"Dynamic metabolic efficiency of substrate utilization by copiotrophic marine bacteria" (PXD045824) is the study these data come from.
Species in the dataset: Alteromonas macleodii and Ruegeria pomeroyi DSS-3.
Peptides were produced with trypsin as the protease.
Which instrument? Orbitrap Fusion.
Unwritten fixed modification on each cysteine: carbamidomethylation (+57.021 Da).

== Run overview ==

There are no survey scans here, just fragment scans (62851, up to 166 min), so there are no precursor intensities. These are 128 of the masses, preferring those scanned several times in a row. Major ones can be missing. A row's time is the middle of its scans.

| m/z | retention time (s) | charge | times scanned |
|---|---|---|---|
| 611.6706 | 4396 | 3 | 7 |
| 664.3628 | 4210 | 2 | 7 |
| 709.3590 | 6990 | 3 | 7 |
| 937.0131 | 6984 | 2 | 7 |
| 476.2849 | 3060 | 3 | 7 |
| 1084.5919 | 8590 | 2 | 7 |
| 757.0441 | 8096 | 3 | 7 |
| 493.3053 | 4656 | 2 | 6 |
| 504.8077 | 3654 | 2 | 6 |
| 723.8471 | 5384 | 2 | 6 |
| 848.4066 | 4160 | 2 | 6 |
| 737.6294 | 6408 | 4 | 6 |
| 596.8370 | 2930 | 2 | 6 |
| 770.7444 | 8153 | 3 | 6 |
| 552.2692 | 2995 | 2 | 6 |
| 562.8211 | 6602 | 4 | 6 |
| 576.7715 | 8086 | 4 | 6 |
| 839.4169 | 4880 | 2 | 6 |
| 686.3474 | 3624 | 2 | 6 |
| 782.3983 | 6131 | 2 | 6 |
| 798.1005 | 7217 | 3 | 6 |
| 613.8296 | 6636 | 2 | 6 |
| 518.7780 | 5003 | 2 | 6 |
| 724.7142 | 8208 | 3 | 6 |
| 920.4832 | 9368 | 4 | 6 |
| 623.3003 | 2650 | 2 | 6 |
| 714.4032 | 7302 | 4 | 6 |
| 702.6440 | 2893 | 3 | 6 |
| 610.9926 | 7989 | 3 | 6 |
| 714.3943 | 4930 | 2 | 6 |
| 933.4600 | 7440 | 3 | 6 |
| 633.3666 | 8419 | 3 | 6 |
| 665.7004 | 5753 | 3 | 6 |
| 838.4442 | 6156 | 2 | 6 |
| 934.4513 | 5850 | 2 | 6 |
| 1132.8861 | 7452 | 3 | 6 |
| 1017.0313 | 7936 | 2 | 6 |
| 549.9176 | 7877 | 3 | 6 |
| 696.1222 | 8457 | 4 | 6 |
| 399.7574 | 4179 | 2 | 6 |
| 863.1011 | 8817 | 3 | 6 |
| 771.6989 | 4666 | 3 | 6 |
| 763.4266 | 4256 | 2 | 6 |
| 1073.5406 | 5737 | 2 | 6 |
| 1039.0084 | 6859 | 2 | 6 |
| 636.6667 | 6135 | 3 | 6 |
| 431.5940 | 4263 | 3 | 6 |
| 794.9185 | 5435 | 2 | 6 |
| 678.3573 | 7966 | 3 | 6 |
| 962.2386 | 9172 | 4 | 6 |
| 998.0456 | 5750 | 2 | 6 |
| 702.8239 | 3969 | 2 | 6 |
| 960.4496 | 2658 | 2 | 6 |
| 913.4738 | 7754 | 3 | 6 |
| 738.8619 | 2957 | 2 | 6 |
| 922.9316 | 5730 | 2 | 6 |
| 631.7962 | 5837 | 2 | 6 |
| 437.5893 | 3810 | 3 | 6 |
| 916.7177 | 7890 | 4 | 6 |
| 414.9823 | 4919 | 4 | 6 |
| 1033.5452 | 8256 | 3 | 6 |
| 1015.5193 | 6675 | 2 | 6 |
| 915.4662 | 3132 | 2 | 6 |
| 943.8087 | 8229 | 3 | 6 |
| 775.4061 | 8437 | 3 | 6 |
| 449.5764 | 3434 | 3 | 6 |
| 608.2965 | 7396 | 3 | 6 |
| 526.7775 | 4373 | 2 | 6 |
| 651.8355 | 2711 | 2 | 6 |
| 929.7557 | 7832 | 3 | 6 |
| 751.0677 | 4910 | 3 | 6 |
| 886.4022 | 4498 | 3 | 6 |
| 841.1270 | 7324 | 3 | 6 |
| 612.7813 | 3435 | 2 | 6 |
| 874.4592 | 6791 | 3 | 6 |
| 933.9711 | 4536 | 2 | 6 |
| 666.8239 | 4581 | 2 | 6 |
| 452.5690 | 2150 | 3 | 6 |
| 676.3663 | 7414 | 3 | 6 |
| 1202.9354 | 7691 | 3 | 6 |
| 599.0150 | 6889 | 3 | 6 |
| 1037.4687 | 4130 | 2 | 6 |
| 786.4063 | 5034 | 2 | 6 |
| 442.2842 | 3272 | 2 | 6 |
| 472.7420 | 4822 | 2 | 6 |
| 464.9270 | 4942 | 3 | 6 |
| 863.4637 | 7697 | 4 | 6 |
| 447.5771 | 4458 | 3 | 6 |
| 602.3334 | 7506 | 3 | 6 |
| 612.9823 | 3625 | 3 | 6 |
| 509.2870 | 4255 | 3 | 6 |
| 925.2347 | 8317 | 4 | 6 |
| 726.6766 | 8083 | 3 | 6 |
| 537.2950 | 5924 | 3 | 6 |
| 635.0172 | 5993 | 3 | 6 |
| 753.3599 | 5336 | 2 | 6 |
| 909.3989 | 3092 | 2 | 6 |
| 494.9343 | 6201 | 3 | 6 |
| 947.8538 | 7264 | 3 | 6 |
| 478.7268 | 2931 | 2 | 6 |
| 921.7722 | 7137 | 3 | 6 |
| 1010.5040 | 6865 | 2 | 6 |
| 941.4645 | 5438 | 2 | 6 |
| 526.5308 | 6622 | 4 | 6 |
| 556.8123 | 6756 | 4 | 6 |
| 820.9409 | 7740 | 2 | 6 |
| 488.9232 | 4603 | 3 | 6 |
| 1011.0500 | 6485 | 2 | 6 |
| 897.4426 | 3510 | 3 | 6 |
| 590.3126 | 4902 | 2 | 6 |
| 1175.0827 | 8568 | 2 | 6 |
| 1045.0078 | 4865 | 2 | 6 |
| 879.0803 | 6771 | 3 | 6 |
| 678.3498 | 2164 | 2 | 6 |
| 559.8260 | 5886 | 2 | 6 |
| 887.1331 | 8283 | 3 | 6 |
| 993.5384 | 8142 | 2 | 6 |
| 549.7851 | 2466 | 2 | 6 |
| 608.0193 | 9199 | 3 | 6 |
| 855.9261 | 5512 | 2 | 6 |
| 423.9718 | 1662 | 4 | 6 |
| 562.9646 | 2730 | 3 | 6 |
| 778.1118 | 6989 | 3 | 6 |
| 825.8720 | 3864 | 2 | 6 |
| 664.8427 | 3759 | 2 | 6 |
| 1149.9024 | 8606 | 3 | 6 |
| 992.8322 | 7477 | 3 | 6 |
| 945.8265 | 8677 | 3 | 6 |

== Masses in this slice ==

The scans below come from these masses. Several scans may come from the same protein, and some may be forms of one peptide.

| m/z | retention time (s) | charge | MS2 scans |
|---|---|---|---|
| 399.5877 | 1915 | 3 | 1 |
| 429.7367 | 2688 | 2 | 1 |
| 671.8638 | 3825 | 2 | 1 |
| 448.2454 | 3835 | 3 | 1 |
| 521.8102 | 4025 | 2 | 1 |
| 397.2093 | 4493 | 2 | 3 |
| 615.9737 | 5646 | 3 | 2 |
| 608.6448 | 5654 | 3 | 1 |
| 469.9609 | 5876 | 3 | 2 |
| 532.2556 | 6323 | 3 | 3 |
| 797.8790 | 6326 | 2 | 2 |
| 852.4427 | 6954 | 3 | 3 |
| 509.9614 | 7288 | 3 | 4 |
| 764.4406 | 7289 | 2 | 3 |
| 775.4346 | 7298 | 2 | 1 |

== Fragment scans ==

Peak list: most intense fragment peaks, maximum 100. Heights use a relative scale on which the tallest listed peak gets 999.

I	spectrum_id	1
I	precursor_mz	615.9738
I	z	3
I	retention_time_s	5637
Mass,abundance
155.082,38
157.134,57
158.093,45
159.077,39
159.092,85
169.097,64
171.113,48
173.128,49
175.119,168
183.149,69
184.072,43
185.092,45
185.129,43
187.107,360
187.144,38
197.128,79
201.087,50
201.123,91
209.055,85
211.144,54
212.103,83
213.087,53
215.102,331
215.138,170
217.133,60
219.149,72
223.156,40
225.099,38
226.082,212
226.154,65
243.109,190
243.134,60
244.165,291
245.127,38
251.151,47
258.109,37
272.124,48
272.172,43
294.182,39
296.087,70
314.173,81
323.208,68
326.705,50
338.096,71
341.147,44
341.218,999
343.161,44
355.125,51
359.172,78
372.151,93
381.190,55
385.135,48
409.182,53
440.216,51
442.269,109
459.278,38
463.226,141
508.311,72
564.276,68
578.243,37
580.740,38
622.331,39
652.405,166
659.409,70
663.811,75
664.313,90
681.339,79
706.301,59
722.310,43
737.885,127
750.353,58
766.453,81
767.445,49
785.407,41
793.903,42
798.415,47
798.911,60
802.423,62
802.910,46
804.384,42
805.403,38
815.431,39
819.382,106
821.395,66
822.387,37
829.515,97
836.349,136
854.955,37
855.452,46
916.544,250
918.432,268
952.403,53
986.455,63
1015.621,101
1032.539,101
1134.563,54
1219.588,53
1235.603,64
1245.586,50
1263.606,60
Ranking: no confident match

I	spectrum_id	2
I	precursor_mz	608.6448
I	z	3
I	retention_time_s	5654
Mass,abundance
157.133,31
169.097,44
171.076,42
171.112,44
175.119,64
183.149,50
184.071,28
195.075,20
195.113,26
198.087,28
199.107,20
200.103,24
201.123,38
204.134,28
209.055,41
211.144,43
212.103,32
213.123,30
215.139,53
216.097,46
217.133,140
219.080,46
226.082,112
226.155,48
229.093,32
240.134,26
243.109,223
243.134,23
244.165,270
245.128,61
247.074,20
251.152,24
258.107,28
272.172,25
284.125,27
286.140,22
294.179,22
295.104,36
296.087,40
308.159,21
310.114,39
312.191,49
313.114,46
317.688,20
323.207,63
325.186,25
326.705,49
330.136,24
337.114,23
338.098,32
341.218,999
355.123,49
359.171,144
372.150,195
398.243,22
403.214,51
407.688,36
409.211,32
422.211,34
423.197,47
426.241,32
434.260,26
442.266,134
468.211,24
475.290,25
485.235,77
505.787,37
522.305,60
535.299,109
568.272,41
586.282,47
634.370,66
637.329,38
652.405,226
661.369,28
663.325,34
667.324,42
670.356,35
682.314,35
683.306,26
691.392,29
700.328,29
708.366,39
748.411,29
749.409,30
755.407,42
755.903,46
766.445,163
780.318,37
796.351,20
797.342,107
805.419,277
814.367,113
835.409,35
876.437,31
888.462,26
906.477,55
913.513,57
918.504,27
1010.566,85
Ranking:
1. NQELTNNPFNPLTPPK [secure, 99%]
Protein: DNA-directed RNA polymerase subunit beta' (rpoC, Q5LMQ6)
Peaks accounted for: 244.17 is y2 | 341.22 is y3 | 171.11 is y3^2+ | 442.27 is y4 | 652.41 is y6 | 326.71 is y6^2+ | 766.45 is y7 | 913.51 is y8 | 1010.57 is y9 | 505.79 is y9^2+ | 670.36 is y12^2+ | 243.11 is b2 | 372.15 is b3 | 485.24 is b4 | 586.28 is b5 | 700.33 is b6 | 814.37 is b7 | 226.16 is y2-18 | 323.21 is y3-18 | 213.12 is y4-17^2+ | 226.08 is b2-17 | 355.12 is b3-17 | 468.21 is b4-17 | 568.27 is b5-18 | 682.31 is b6-18 | 796.35 is b7-18 | 797.34 is b7-17 | 183.15 is PL-28 internal | 195.11 is PP internal | 198.09 is TN-18 internal | 199.11 is TP internal | 211.14 is PL internal | 212.10 is NP internal | 215.14 is LT internal | 216.10 is TN internal | 217.13 is PF-28 internal | 229.09 is NN internal | 243.13 is EL internal | 245.13 is PF internal | 258.11 is QE internal | 294.18 is PLT-18 internal | 312.19 is PLT internal | 325.19 is NPL internal | 359.17 is NPF internal
Further peaks fit a co-eluting peptide: HLGNLVGSQLPADLYAR (3+), giving 175.12 is y1 | 251.15 is b2 | 422.21 is b4 | 522.31 is y4 | 535.30 is b5 | 634.37 is b6 | 637.33 is y5 | 691.39 is b7 | 708.37 is y6 | 805.42 is y7 | 906.48 is b9 | 918.50 is y8

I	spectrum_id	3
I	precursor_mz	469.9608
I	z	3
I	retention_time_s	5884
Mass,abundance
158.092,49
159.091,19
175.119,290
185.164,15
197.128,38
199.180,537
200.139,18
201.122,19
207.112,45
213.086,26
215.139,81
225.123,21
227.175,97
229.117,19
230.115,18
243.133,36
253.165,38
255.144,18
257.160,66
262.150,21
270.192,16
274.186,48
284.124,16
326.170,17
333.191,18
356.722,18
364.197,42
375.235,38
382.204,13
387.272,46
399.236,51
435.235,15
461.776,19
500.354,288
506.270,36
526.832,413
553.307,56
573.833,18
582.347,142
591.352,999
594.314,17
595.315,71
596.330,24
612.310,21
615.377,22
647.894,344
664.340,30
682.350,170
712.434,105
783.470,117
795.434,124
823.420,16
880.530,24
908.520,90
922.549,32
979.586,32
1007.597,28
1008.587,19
Ranking:
1. LIELRAPDIIVR [secure, 99%]
Protein: DNA-directed RNA polymerase subunit beta' (rpoC, Q5LMQ6)
Peaks accounted for: 175.12 is y1 | 274.19 is y2 | 387.27 is y3 | 500.35 is y4 | 615.38 is y5 | 712.43 is y6 | 356.72 is y6^2+ | 783.47 is y7 | 526.83 is y9^2+ | 591.35 is y10^2+ | 647.89 is y11^2+ | 227.18 is b2 | 908.52 is b8 | 158.09 is y1-17 | 257.16 is y2-17 | 922.55 is y8-17 | 461.78 is y8-17^2+ | 582.35 is y10-18^2+ | 199.18 is a2 | 201.12 is DI-28 internal | 213.09 is PD internal | 215.14 is IE-28 internal | 225.12 is IE-18 internal | 229.12 is DI internal | 243.13 is IE internal | 270.19 is LR internal | 284.12 is APD internal | 326.17 is PDI internal | 399.24 is ELR internal

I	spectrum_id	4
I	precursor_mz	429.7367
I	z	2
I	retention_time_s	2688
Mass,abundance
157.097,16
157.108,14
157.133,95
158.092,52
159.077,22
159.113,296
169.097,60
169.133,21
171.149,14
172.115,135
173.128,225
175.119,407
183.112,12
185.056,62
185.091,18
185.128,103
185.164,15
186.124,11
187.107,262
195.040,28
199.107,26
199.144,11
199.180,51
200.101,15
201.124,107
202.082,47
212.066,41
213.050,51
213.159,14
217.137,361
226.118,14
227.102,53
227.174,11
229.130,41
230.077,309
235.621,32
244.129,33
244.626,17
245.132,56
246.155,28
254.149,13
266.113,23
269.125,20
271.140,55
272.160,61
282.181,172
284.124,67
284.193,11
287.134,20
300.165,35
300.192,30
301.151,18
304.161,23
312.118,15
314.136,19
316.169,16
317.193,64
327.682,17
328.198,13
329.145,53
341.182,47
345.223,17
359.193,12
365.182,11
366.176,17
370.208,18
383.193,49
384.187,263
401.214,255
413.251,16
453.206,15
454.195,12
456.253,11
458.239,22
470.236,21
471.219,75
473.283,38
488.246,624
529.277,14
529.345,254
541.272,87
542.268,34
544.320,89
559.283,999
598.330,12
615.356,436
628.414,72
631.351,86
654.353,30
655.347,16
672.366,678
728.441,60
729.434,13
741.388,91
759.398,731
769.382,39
Ranking:
1. VSLASPER [secure, 99%]
Protein: DNA-directed RNA polymerase subunit beta' (rpoC, Q5LMQ6)
Peaks accounted for: 175.12 is y1 | 304.16 is y2 | 401.21 is y3 | 488.25 is y4 | 244.63 is y4^2+ | 559.28 is y5 | 672.37 is y6 | 759.40 is y7 | 187.11 is b2 | 300.19 is b3 | 157.11 is y1-18 | 158.09 is y1-17 | 287.13 is y2-17 | 384.19 is y3-17 | 470.24 is y4-18 | 471.22 is y4-17 | 235.62 is y4-18^2+ | 541.27 is y5-18 | 271.14 is y5-18^2+ | 654.35 is y6-18 | 327.68 is y6-18^2+ | 741.39 is y7-18 | 169.10 is b2-18 | 282.18 is b3-18 | 159.11 is a2 | 157.10 is SP-28 internal | 157.13 is LA-28 internal | 159.08 is AS internal | 173.13 is SL-28 internal | 183.11 is SL-18 internal | 185.09 is SP internal | 185.13 is LA internal | 199.11 is PE-28 internal | 201.12 is SL internal | 227.10 is PE internal | 254.15 is SLA-18 internal | 272.16 is SLA internal | 314.14 is SPE internal | 359.19 is SLAS internal
Further peaks fit a co-eluting peptide: DNVVIAAR (2+), giving 230.08 is b2 | 246.16 is y2 | 317.19 is y3 | 329.15 is b3 | 529.35 is y5 | 628.41 is y6

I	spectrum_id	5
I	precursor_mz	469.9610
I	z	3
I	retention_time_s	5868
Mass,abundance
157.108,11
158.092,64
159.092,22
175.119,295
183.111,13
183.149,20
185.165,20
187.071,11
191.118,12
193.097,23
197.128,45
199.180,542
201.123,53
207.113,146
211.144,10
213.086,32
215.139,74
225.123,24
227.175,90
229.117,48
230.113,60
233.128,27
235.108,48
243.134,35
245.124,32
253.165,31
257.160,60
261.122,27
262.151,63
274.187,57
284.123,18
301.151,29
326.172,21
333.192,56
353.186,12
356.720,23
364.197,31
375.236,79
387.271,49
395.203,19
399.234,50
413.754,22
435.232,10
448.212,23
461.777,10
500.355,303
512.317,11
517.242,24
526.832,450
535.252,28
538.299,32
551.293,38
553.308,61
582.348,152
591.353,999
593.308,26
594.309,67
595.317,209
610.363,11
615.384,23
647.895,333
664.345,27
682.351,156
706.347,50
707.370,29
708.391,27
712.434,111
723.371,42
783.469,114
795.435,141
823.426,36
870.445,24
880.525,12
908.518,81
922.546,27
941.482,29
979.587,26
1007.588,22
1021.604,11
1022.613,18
Same precursor as scan 3 and at about the same time. Shared peaks include scan 3's y4, y5, y6, y6^2+, y7, y9^2+, y10^2+ and y11^2+.
Ranking:
1. LIELRAPDIIVR [secure, 99%]
Protein: DNA-directed RNA polymerase subunit beta' (rpoC, Q5LMQ6)
Peaks accounted for: 175.12 is y1 | 274.19 is y2 | 387.27 is y3 | 500.36 is y4 | 615.38 is y5 | 712.43 is y6 | 356.72 is y6^2+ | 783.47 is y7 | 526.83 is y9^2+ | 591.35 is y10^2+ | 647.90 is y11^2+ | 227.18 is b2 | 908.52 is b8 | 1021.60 is b9 | 157.11 is y1-18 | 158.09 is y1-17 | 257.16 is y2-17 | 922.55 is y8-17 | 461.78 is y8-17^2+ | 582.35 is y10-18^2+ | 199.18 is a2 | 880.53 is a8 | 201.12 is DI-28 internal | 213.09 is PD internal | 215.14 is IE-28 internal | 225.12 is IE-18 internal | 229.12 is DI internal | 243.13 is IE internal | 284.12 is APD internal | 326.17 is PDI internal | 399.23 is ELR internal | 512.32 is IELR internal

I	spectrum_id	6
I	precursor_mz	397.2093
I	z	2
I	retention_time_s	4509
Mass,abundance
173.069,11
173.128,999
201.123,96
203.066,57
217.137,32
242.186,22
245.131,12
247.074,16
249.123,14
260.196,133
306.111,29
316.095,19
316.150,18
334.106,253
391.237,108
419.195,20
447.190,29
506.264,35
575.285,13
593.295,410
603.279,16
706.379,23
Ranking:
1. SLSDMLK [secure, 99%]
Protein: DNA-directed RNA polymerase subunit beta' (rpoC, Q5LMQ6)
Peaks accounted for: 260.20 is y2 | 391.24 is y3 | 506.26 is y4 | 593.30 is y5 | 706.38 is y6 | 201.12 is b2 | 242.19 is y2-18 | 575.29 is y5-18 | 173.13 is a2 | 203.07 is SD internal | 217.14 is ML-28 internal | 245.13 is ML internal | 247.07 is DM internal | 316.10 is SDM-18 internal | 316.15 is LSD internal | 334.11 is SDM internal | 447.19 is LSDM internal

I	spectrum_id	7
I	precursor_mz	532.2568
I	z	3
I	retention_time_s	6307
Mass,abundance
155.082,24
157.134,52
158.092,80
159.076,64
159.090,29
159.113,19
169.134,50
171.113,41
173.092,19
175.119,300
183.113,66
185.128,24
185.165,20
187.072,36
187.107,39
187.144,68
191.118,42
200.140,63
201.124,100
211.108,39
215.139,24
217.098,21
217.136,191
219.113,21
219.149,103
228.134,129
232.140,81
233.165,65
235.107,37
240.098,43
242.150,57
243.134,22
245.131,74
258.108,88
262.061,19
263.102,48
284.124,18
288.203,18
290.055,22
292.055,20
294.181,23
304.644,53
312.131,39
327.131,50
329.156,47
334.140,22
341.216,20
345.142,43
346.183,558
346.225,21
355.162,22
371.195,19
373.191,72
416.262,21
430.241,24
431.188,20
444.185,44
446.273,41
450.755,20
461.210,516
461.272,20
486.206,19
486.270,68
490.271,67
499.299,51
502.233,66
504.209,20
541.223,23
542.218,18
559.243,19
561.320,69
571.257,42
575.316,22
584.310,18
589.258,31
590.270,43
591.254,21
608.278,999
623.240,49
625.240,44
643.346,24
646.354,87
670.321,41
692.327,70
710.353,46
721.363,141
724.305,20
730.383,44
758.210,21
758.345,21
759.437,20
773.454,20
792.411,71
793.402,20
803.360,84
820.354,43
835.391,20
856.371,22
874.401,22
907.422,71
Ranking:
1. MLQESVDALFDNGR [secure, 99%]
Protein: DNA-directed RNA polymerase subunit beta' (rpoC, Q5LMQ6)
Peaks accounted for: 175.12 is y1 | 232.14 is y2 | 346.18 is y3 | 461.21 is y4 | 608.28 is y5 | 304.64 is y5^2+ | 721.36 is y6 | 907.42 is y8 | 245.13 is b2 | 373.19 is b3 | 502.23 is b4 | 589.26 is b5 | 803.36 is b7 | 874.40 is b8 | 158.09 is y1-17 | 329.16 is y3-17 | 444.19 is y4-17 | 590.27 is y5-18 | 591.25 is y5-17 | 571.26 is b5-18 | 670.32 is b6-18 | 217.14 is a2 | 157.13 is AL-28 internal | 159.08 is DA-28 internal | 159.11 is SV-28 internal | 185.13 is AL internal | 187.07 is DA internal | 187.11 is SV internal | 235.11 is FD-28 internal | 240.10 is QE-18 internal | 242.15 is LQ internal | 258.11 is QE internal | 263.10 is FD internal | 327.13 is QES-18 internal | 345.14 is QES internal | 371.20 is LQE internal

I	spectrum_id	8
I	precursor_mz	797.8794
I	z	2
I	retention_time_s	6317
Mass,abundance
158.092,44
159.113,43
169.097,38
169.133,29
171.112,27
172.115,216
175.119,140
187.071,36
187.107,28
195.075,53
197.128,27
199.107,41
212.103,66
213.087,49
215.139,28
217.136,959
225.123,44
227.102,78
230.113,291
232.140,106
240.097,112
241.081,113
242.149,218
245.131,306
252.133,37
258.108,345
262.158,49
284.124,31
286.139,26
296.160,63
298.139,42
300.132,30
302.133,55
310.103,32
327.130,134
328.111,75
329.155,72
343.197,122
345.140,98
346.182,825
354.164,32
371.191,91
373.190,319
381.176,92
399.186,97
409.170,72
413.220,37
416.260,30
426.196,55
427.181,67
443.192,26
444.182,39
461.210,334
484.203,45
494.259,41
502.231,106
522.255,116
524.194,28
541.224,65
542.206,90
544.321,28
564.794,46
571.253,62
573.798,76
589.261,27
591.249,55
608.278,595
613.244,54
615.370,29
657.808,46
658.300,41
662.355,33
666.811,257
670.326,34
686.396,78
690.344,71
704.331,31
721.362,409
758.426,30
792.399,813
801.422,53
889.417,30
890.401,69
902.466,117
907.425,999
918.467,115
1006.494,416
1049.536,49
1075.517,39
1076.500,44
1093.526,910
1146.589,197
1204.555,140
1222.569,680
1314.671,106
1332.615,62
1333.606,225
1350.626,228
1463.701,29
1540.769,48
The same neutral mass as scan 7, in a different charge state and at about the same time. The peaks in common include scan 7's b5, y1, y2, y3, y4, y5, y6 and y8.
Ranking:
1. MLQESVDALFDNGR [secure, 99%]
Protein: DNA-directed RNA polymerase subunit beta' (rpoC, Q5LMQ6)
Peaks accounted for: 175.12 is y1 | 232.14 is y2 | 346.18 is y3 | 461.21 is y4 | 608.28 is y5 | 721.36 is y6 | 792.40 is y7 | 907.43 is y8 | 1006.49 is y9 | 1093.53 is y10 | 1222.57 is y11 | 1350.63 is y12 | 1463.70 is y13 | 245.13 is b2 | 373.19 is b3 | 502.23 is b4 | 589.26 is b5 | 158.09 is y1-17 | 329.16 is y3-17 | 444.18 is y4-17 | 591.25 is y5-17 | 704.33 is y6-17 | 889.42 is y8-18 | 890.40 is y8-17 | 1075.52 is y10-18 | 1076.50 is y10-17 | 1204.56 is y11-18 | 1332.62 is y12-18 | 1333.61 is y12-17 | 666.81 is y12-18^2+ | 571.25 is b5-18 | 670.33 is b6-18 | 217.14 is a2 | 159.11 is SV-28 internal | 169.10 is SV-18 internal | 187.07 is DA internal | 187.11 is SV internal | 240.10 is QE-18 internal | 242.15 is LQ internal | 258.11 is QE internal | 284.12 is SVD-18 internal | 286.14 is VDA internal | 302.13 is SVD internal | 327.13 is QES-18 internal | 345.14 is QES internal | 371.19 is LQE internal
Further peaks fit a co-eluting peptide: TQLITPPTPEPAPFTDAAQAVAR (3+), giving 230.11 is b2 | 343.20 is b3 | 416.26 is y4 | 544.32 is y5 | 686.40 is y7 | 801.42 is y8 | 902.47 is y9 | 1049.54 is y10 | 1146.59 is y11 | 1314.67 is y13 | 1540.77 is y15

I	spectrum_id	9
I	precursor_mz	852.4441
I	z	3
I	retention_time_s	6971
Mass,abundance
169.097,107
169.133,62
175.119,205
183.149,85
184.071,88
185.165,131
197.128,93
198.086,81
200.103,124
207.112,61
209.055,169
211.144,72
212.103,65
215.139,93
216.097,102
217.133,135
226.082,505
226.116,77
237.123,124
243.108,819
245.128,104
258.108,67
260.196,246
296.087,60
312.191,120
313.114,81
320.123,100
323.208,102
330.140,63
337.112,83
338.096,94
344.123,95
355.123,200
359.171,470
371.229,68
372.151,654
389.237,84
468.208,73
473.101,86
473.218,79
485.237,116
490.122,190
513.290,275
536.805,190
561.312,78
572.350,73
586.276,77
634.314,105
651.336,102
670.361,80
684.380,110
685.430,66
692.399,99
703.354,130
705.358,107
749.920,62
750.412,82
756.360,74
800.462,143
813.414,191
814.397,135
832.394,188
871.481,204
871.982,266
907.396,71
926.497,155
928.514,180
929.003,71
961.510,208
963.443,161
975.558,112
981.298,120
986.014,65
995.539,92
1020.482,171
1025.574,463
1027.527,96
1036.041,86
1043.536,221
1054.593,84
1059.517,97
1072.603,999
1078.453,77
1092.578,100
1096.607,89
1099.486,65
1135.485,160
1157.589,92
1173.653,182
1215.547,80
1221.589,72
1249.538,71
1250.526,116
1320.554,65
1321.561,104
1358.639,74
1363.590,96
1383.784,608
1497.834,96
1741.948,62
Relative to scan 2, this peptide measures about 731.40 Da heavier. The peaks in common include that scan's b2, b3, b4 and b5. Shifted by that mass, divided by the ion's charge: that scan's y2 to 975.56 (y8 here), y3 to 1072.60 (y9 here), y3^2+ to 536.81 (y9^2+ here), y4 to 1173.65 (y10 here), y6 to 1383.78 (y12 here).
Ranking:
1. NQELTNNPFNPLTPPKVFDEIK [secure, 99%]
Protein: DNA-directed RNA polymerase subunit beta' (rpoC, Q5LMQ6)
Peaks accounted for: 260.20 is y2 | 389.24 is y3 | 651.34 is y5 | 750.41 is y6 | 975.56 is y8 | 1072.60 is y9 | 536.81 is y9^2+ | 1173.65 is y10 | 1383.78 is y12 | 692.40 is y12^2+ | 1497.83 is y13 | 1741.95 is y15 | 871.48 is y15^2+ | 928.51 is y16^2+ | 1036.04 is y18^2+ | 1092.58 is y19^2+ | 243.11 is b2 | 372.15 is b3 | 485.24 is b4 | 586.28 is b5 | 371.23 is y3-18 | 634.31 is y5-17 | 1054.59 is y9-18 | 1027.53 is y18-17^2+ | 226.08 is b2-17 | 355.12 is b3-17 | 468.21 is b4-17 | 183.15 is PL-28 internal | 197.13 is LT-18 internal | 198.09 is TN-18 internal | 211.14 is PL internal | 212.10 is NP internal | 215.14 is LT internal | 216.10 is TN internal | 217.13 is PF-28 internal | 245.13 is PF internal | 258.11 is QE internal | 312.19 is PLT internal | 323.21 is PPK internal | 330.14 is TNN internal | 359.17 is NPF internal | 473.22 is NNPF internal | 871.98 is y15^2+ 13C

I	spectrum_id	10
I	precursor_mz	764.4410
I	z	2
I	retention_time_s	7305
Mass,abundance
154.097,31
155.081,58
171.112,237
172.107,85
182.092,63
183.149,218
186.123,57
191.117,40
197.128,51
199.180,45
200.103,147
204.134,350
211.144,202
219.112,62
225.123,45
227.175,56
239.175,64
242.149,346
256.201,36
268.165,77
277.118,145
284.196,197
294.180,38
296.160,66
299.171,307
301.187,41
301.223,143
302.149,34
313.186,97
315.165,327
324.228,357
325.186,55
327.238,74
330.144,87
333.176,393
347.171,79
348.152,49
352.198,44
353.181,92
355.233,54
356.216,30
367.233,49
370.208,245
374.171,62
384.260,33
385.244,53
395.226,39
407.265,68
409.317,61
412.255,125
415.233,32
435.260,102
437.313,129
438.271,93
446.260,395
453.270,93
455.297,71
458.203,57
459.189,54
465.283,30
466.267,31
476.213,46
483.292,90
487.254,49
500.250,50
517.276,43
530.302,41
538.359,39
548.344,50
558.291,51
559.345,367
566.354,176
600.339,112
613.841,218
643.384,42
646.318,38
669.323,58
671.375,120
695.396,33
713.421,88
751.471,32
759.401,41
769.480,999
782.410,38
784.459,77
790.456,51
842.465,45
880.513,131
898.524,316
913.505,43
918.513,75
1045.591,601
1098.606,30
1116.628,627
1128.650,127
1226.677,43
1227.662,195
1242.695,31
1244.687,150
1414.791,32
Ranking:
1. LGIQAFEPILIEGK [secure, 99%]
Protein: DNA-directed RNA polymerase subunit beta' (rpoC, Q5LMQ6)
Peaks accounted for: 204.13 is y2 | 333.18 is y3 | 446.26 is y4 | 559.35 is y5 | 769.48 is y7 | 385.24 is y7^2+ | 898.52 is y8 | 1045.59 is y9 | 1116.63 is y10 | 1244.69 is y11 | 1414.79 is y13 | 171.11 is b2 | 284.20 is b3 | 412.26 is b4 | 483.29 is b5 | 759.40 is b7 | 186.12 is y2-18 | 315.17 is y3-18 | 751.47 is y7-18 | 880.51 is y8-18 | 1226.68 is y11-18 | 1227.66 is y11-17 | 613.84 is y11-18^2+ | 395.23 is b4-17 | 465.28 is b5-18 | 466.27 is b5-17 | 256.20 is a3 | 384.26 is a4 | 455.30 is a5 | 172.11 is QA-28 internal | 183.15 is PI-28 internal | 191.12 is AF-28 internal | 199.18 is IL-28 internal | 200.10 is QA internal | 211.14 is PI internal | 219.11 is AF internal | 227.18 is IL internal | 242.15 is IQ internal | 277.12 is FE internal | 299.17 is GIQ internal | 313.19 is IQA internal | 324.23 is PIL internal | 330.14 is AFE-18 internal | 347.17 is QAF internal | 348.15 is AFE internal | 356.22 is LIE internal | 370.21 is GIQA internal | 374.17 is FEP internal | 437.31 is PILI internal | 453.27 is EPIL internal | 476.21 is QAFE internal | 487.25 is FEPI internal | 566.35 is PILIE internal
Further peaks fit a co-eluting peptide: ATINPIQFIQQVR (2+), giving 530.30 is y4 | 643.38 is y5 | 790.46 is y6 | 918.51 is y7 | 1128.65 is y9 | 1242.70 is y10

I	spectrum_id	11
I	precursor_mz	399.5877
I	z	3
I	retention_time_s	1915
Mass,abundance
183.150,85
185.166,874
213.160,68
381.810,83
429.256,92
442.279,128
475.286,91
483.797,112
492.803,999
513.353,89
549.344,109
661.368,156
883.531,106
Ranking:
1. VITGANKRPLK [probable, 90%]
Protein: DNA-directed RNA polymerase subunit beta' (rpoC, Q5LMQ6)
Peaks accounted for: 513.35 is y4 | 442.28 is y8^2+ | 492.80 is y9^2+ | 549.34 is y10^2+ | 213.16 is b2 | 483.80 is y9-18^2+ | 185.17 is a2

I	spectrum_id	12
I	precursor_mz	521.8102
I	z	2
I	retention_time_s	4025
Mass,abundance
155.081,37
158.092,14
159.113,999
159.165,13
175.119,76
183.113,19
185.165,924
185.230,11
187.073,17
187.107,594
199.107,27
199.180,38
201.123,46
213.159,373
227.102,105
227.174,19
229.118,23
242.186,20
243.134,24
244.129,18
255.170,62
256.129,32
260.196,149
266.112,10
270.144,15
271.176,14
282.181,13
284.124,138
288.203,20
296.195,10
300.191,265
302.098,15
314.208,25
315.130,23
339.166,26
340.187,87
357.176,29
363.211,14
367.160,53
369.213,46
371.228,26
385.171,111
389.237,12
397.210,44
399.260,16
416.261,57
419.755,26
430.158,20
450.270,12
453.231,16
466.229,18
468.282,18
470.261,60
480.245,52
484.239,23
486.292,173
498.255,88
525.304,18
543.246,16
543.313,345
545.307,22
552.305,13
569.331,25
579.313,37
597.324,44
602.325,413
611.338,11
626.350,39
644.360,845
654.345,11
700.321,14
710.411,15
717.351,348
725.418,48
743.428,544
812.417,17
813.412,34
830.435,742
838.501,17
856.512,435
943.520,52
Ranking:
1. SVIVTGPELK [secure, 99%]
Protein: DNA-directed RNA polymerase subunit beta' (rpoC, Q5LMQ6)
Peaks accounted for: 260.20 is y2 | 389.24 is y3 | 486.29 is y4 | 543.31 is y5 | 644.36 is y6 | 743.43 is y7 | 856.51 is y8 | 187.11 is b2 | 300.19 is b3 | 399.26 is b4 | 242.19 is y2-18 | 371.23 is y3-18 | 468.28 is y4-18 | 525.30 is y5-18 | 626.35 is y6-18 | 725.42 is y7-18 | 363.21 is y7-18^2+ | 838.50 is y8-18 | 419.76 is y8-18^2+ | 282.18 is b3-18 | 159.11 is a2 | 155.08 is GP internal | 183.11 is VT-18 internal | 199.11 is PE-28 internal | 201.12 is VT internal | 227.10 is PE internal | 243.13 is EL internal | 256.13 is TGP internal | 266.11 is GPE-18 internal | 284.12 is GPE internal | 296.20 is IVT-18 internal | 314.21 is IVT internal | 340.19 is PEL internal | 385.17 is TGPE internal | 397.21 is GPEL internal
Further peaks fit a co-eluting peptide: VILDGEQIR (2+), giving 175.12 is y1 | 213.16 is b2 | 288.20 is y2 | 416.26 is y3 | 545.31 is y4 | 602.33 is y5 | 717.35 is y6 | 830.44 is y7 | 943.52 is y8

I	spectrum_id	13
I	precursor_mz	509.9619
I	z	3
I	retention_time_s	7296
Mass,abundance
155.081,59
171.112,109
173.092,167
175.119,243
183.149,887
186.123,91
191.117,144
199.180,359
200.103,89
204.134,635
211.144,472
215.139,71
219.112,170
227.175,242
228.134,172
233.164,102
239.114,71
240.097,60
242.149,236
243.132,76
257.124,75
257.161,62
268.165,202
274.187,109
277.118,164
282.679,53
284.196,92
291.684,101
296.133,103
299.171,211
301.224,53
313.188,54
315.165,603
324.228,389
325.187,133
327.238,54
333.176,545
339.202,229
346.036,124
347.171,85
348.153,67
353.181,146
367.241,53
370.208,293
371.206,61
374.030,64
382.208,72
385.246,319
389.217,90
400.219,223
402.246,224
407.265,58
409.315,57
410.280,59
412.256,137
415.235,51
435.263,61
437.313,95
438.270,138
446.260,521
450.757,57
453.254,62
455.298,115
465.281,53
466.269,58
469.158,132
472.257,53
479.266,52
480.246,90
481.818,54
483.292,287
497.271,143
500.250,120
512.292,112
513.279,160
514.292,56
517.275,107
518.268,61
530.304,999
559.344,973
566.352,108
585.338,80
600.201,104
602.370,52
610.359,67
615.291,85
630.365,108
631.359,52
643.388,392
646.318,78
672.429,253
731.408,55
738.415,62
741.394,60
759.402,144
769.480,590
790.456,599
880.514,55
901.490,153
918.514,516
The same neutral mass as scan 10, at another charge and at about the same time. The peaks in common include scan 10's b5, b7, y2, y3, y4, y5, y7 and y7^2+.
Ranking:
1. LGIQAFEPILIEGK [secure, 99%]
Protein: DNA-directed RNA polymerase subunit beta' (rpoC, Q5LMQ6)
Peaks accounted for: 204.13 is y2 | 333.18 is y3 | 446.26 is y4 | 559.34 is y5 | 672.43 is y6 | 769.48 is y7 | 385.25 is y7^2+ | 171.11 is b2 | 284.20 is b3 | 412.26 is b4 | 483.29 is b5 | 630.37 is b6 | 759.40 is b7 | 186.12 is y2-18 | 315.17 is y3-18 | 880.51 is y8-18 | 514.29 is y9-18^2+ | 465.28 is b5-18 | 466.27 is b5-17 | 741.39 is b7-18 | 455.30 is a5 | 731.41 is a7 | 299.17 is GIQ internal | 313.19 is IQA internal | 324.23 is PIL internal | 347.17 is QAF internal | 348.15 is AFE internal | 370.21 is GIQA internal | 437.31 is PILI internal | 566.35 is PILIE internal
Further peaks fit a co-eluting peptide: ATINPIQFIQQVR (3+), giving 173.09 is b2 | 175.12 is y1 | 274.19 is y2 | 400.22 is b4 | 402.25 is y3 | 497.27 is b5 | 530.30 is y4 | 610.36 is b6 | 643.39 is y5 | 738.42 is b7 | 790.46 is y6 | 918.51 is y7

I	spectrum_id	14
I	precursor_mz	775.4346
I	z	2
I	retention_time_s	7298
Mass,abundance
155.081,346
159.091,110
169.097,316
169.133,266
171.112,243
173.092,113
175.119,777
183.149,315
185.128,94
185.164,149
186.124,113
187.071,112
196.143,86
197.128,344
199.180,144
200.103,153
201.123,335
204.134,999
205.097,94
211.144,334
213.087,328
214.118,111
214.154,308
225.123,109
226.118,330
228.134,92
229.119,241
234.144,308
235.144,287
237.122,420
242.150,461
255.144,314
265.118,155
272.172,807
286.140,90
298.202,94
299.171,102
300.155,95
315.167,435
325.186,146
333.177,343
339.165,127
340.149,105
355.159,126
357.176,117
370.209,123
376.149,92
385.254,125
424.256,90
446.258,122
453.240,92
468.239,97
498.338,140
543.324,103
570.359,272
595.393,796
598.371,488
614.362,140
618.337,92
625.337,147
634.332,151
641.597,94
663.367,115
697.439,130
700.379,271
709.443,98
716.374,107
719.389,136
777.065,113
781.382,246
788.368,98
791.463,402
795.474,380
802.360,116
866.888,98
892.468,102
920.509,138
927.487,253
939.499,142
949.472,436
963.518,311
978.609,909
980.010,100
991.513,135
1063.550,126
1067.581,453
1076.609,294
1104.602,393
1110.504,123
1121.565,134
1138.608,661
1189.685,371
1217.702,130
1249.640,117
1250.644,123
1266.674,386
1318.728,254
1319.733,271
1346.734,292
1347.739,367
Against scan 10, the neutral mass is about 21.99 Da heavier. The peaks in common include that scan's b2, y2, y3 and y4. Shifted by that mass: scan 10's b7 to 781.38, y8 to 920.51, y9 to 1067.58, y10 to 1138.61, y11 to 1266.67.
Ranking:
1. LGIQAFEPILIEGK + a sodium ion in place of a proton (+21.982 Da) (site open) [probable, 90%]
Protein: DNA-directed RNA polymerase subunit beta' (rpoC, Q5LMQ6)
Peaks accounted for: 204.13 is y2 | 333.18 is y3 | 446.26 is y4 | 920.51 is y8 | 1067.58 is y9 | 1138.61 is y10 | 1266.67 is y11 | 171.11 is b2 | 781.38 is b7 | 991.51 is b9 | 1104.60 is b10 | 1217.70 is b11 | 1346.73 is b12 | 186.12 is y2-18 | 315.17 is y3-18 | 1121.57 is y10-17 | 1249.64 is y11-17 | 625.34 is y11-17^2+ | 1076.61 is a10 | 299.17 is GIQ internal | 300.16 is IEG internal | 370.21 is GIQA internal | 1250.64 is y11-17 13C | 1347.74 is b12 13C

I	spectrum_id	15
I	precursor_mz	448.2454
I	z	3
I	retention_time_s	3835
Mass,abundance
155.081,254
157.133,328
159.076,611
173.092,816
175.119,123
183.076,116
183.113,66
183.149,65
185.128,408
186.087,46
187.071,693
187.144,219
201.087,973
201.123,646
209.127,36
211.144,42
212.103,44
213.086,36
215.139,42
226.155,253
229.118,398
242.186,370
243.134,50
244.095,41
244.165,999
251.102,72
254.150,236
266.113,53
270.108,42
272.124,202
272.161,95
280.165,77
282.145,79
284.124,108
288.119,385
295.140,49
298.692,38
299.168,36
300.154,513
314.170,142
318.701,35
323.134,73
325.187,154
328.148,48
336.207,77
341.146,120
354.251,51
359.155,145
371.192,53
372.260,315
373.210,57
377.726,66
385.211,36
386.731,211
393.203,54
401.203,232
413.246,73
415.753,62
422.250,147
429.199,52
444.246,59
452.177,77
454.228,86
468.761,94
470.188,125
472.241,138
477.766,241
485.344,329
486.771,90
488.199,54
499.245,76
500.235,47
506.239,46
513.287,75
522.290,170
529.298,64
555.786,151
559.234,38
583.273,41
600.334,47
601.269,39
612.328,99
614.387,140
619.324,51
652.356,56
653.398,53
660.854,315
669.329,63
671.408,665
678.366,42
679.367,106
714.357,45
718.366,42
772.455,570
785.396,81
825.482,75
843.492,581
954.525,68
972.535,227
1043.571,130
Ranking:
1. ADLAEATGELKPK [secure, 99%]
Protein: DNA-directed RNA polymerase subunit beta' (rpoC, Q5LMQ6)
Peaks accounted for: 244.17 is y2 | 372.26 is y3 | 485.34 is y4 | 614.39 is y5 | 671.41 is y6 | 336.21 is y6^2+ | 772.46 is y7 | 386.73 is y7^2+ | 843.49 is y8 | 422.25 is y8^2+ | 972.54 is y9 | 486.77 is y9^2+ | 1043.57 is y10 | 522.29 is y10^2+ | 187.07 is b2 | 300.15 is b3 | 371.19 is b4 | 500.24 is b5 | 226.16 is y2-18 | 354.25 is y3-18 | 298.69 is y5-18^2+ | 653.40 is y6-18 | 377.73 is y7-18^2+ | 825.48 is y8-18 | 413.25 is y8-18^2+ | 954.53 is y9-18 | 477.77 is y9-18^2+ | 513.29 is y10-18^2+ | 282.15 is b3-18 | 159.08 is a2 | 272.16 is a3 | 472.24 is a5 | 155.08 is AT-18 internal | 157.13 is LA-28 internal | 173.09 is AT internal | 183.08 is AE-18 internal | 185.13 is LA internal | 201.09 is AE internal | 201.12 is DL-28 internal | 215.14 is EL-28 internal | 229.12 is DL internal | 242.19 is LK internal | 243.13 is EL internal | 270.11 is TGE-18 internal | 272.12 is AEA internal | 288.12 is TGE internal | 314.17 is LAE internal | 359.16 is EATG internal | 401.20 is TGEL internal | 429.20 is DLAE internal

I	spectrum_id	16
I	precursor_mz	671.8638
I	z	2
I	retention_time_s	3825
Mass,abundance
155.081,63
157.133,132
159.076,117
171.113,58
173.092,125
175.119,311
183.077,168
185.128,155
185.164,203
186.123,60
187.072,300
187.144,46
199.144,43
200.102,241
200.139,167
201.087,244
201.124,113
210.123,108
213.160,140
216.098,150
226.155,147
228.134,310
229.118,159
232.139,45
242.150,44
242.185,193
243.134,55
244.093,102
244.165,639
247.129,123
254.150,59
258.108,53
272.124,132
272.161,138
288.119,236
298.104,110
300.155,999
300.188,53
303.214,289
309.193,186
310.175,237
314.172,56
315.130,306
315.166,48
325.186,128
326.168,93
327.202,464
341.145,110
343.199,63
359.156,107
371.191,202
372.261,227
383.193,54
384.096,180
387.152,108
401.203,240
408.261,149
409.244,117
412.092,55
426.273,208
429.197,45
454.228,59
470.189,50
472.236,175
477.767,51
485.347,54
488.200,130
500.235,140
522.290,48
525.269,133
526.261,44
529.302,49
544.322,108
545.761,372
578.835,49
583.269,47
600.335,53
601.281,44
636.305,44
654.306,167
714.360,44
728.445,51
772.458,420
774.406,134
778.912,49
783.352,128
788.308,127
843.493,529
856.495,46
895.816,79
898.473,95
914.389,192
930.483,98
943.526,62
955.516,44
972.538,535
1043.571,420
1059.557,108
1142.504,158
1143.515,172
Same neutral mass as scan 15, at another charge and at about the same time. The peaks in common include that scan's y2, y3, y4, y7, y8, y9, y10 and y10^2+.
Ranking:
1. ADLAEATGELKPK [secure, 99%]
Protein: DNA-directed RNA polymerase subunit beta' (rpoC, Q5LMQ6)
Peaks accounted for: 244.17 is y2 | 372.26 is y3 | 485.35 is y4 | 772.46 is y7 | 843.49 is y8 | 972.54 is y9 | 1043.57 is y10 | 522.29 is y10^2+ | 578.84 is y11^2+ | 187.07 is b2 | 300.16 is b3 | 371.19 is b4 | 500.24 is b5 | 226.16 is y2-18 | 327.20 is y6-18^2+ | 955.52 is y9-17 | 477.77 is y9-18^2+ | 654.31 is b7-18 | 159.08 is a2 | 272.16 is a3 | 343.20 is a4 | 272.12 is AEA internal | 288.12 is TGE internal | 314.17 is LAE internal | 359.16 is EATG internal | 401.20 is TGEL internal | 429.20 is DLAE internal

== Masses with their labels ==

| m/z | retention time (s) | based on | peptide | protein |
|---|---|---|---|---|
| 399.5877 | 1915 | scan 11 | VITGANKRPLK | rpoC |
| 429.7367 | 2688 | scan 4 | VSLASPER | rpoC |
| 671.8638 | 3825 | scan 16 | ADLAEATGELKPK | rpoC |
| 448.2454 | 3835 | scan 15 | ADLAEATGELKPK | rpoC |
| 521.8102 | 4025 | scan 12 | SVIVTGPELK | rpoC |
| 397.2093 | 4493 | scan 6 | SLSDMLK | rpoC |
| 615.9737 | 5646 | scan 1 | unlabelled | - |
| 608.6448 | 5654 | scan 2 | NQELTNNPFNPLTPPK | rpoC |
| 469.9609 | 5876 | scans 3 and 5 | LIELRAPDIIVR | rpoC |
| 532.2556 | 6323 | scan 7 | MLQESVDALFDNGR | rpoC |
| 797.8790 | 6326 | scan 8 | MLQESVDALFDNGR | rpoC |
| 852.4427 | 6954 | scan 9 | NQELTNNPFNPLTPPKVFDEIK | rpoC |
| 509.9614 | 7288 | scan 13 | LGIQAFEPILIEGK | rpoC |
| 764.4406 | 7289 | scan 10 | LGIQAFEPILIEGK | rpoC |
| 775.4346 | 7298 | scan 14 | LGIQAFEPILIEGK + a sodium ion in place of a proton (+21.982 Da) (site open) | rpoC |

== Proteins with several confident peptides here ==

- Scans 2, 3, 4, 5, 6, 7, 8, 9, 10, 11, 12, 13, 14, 15 and 16: 10 peptides of DNA-directed RNA polymerase subunit beta' (rpoC, Q5LMQ6). These scans cover residues 2-31, 206-218, 285-296, 301-314, 318-335, 356-365 and 435-448 of its 1413 residues.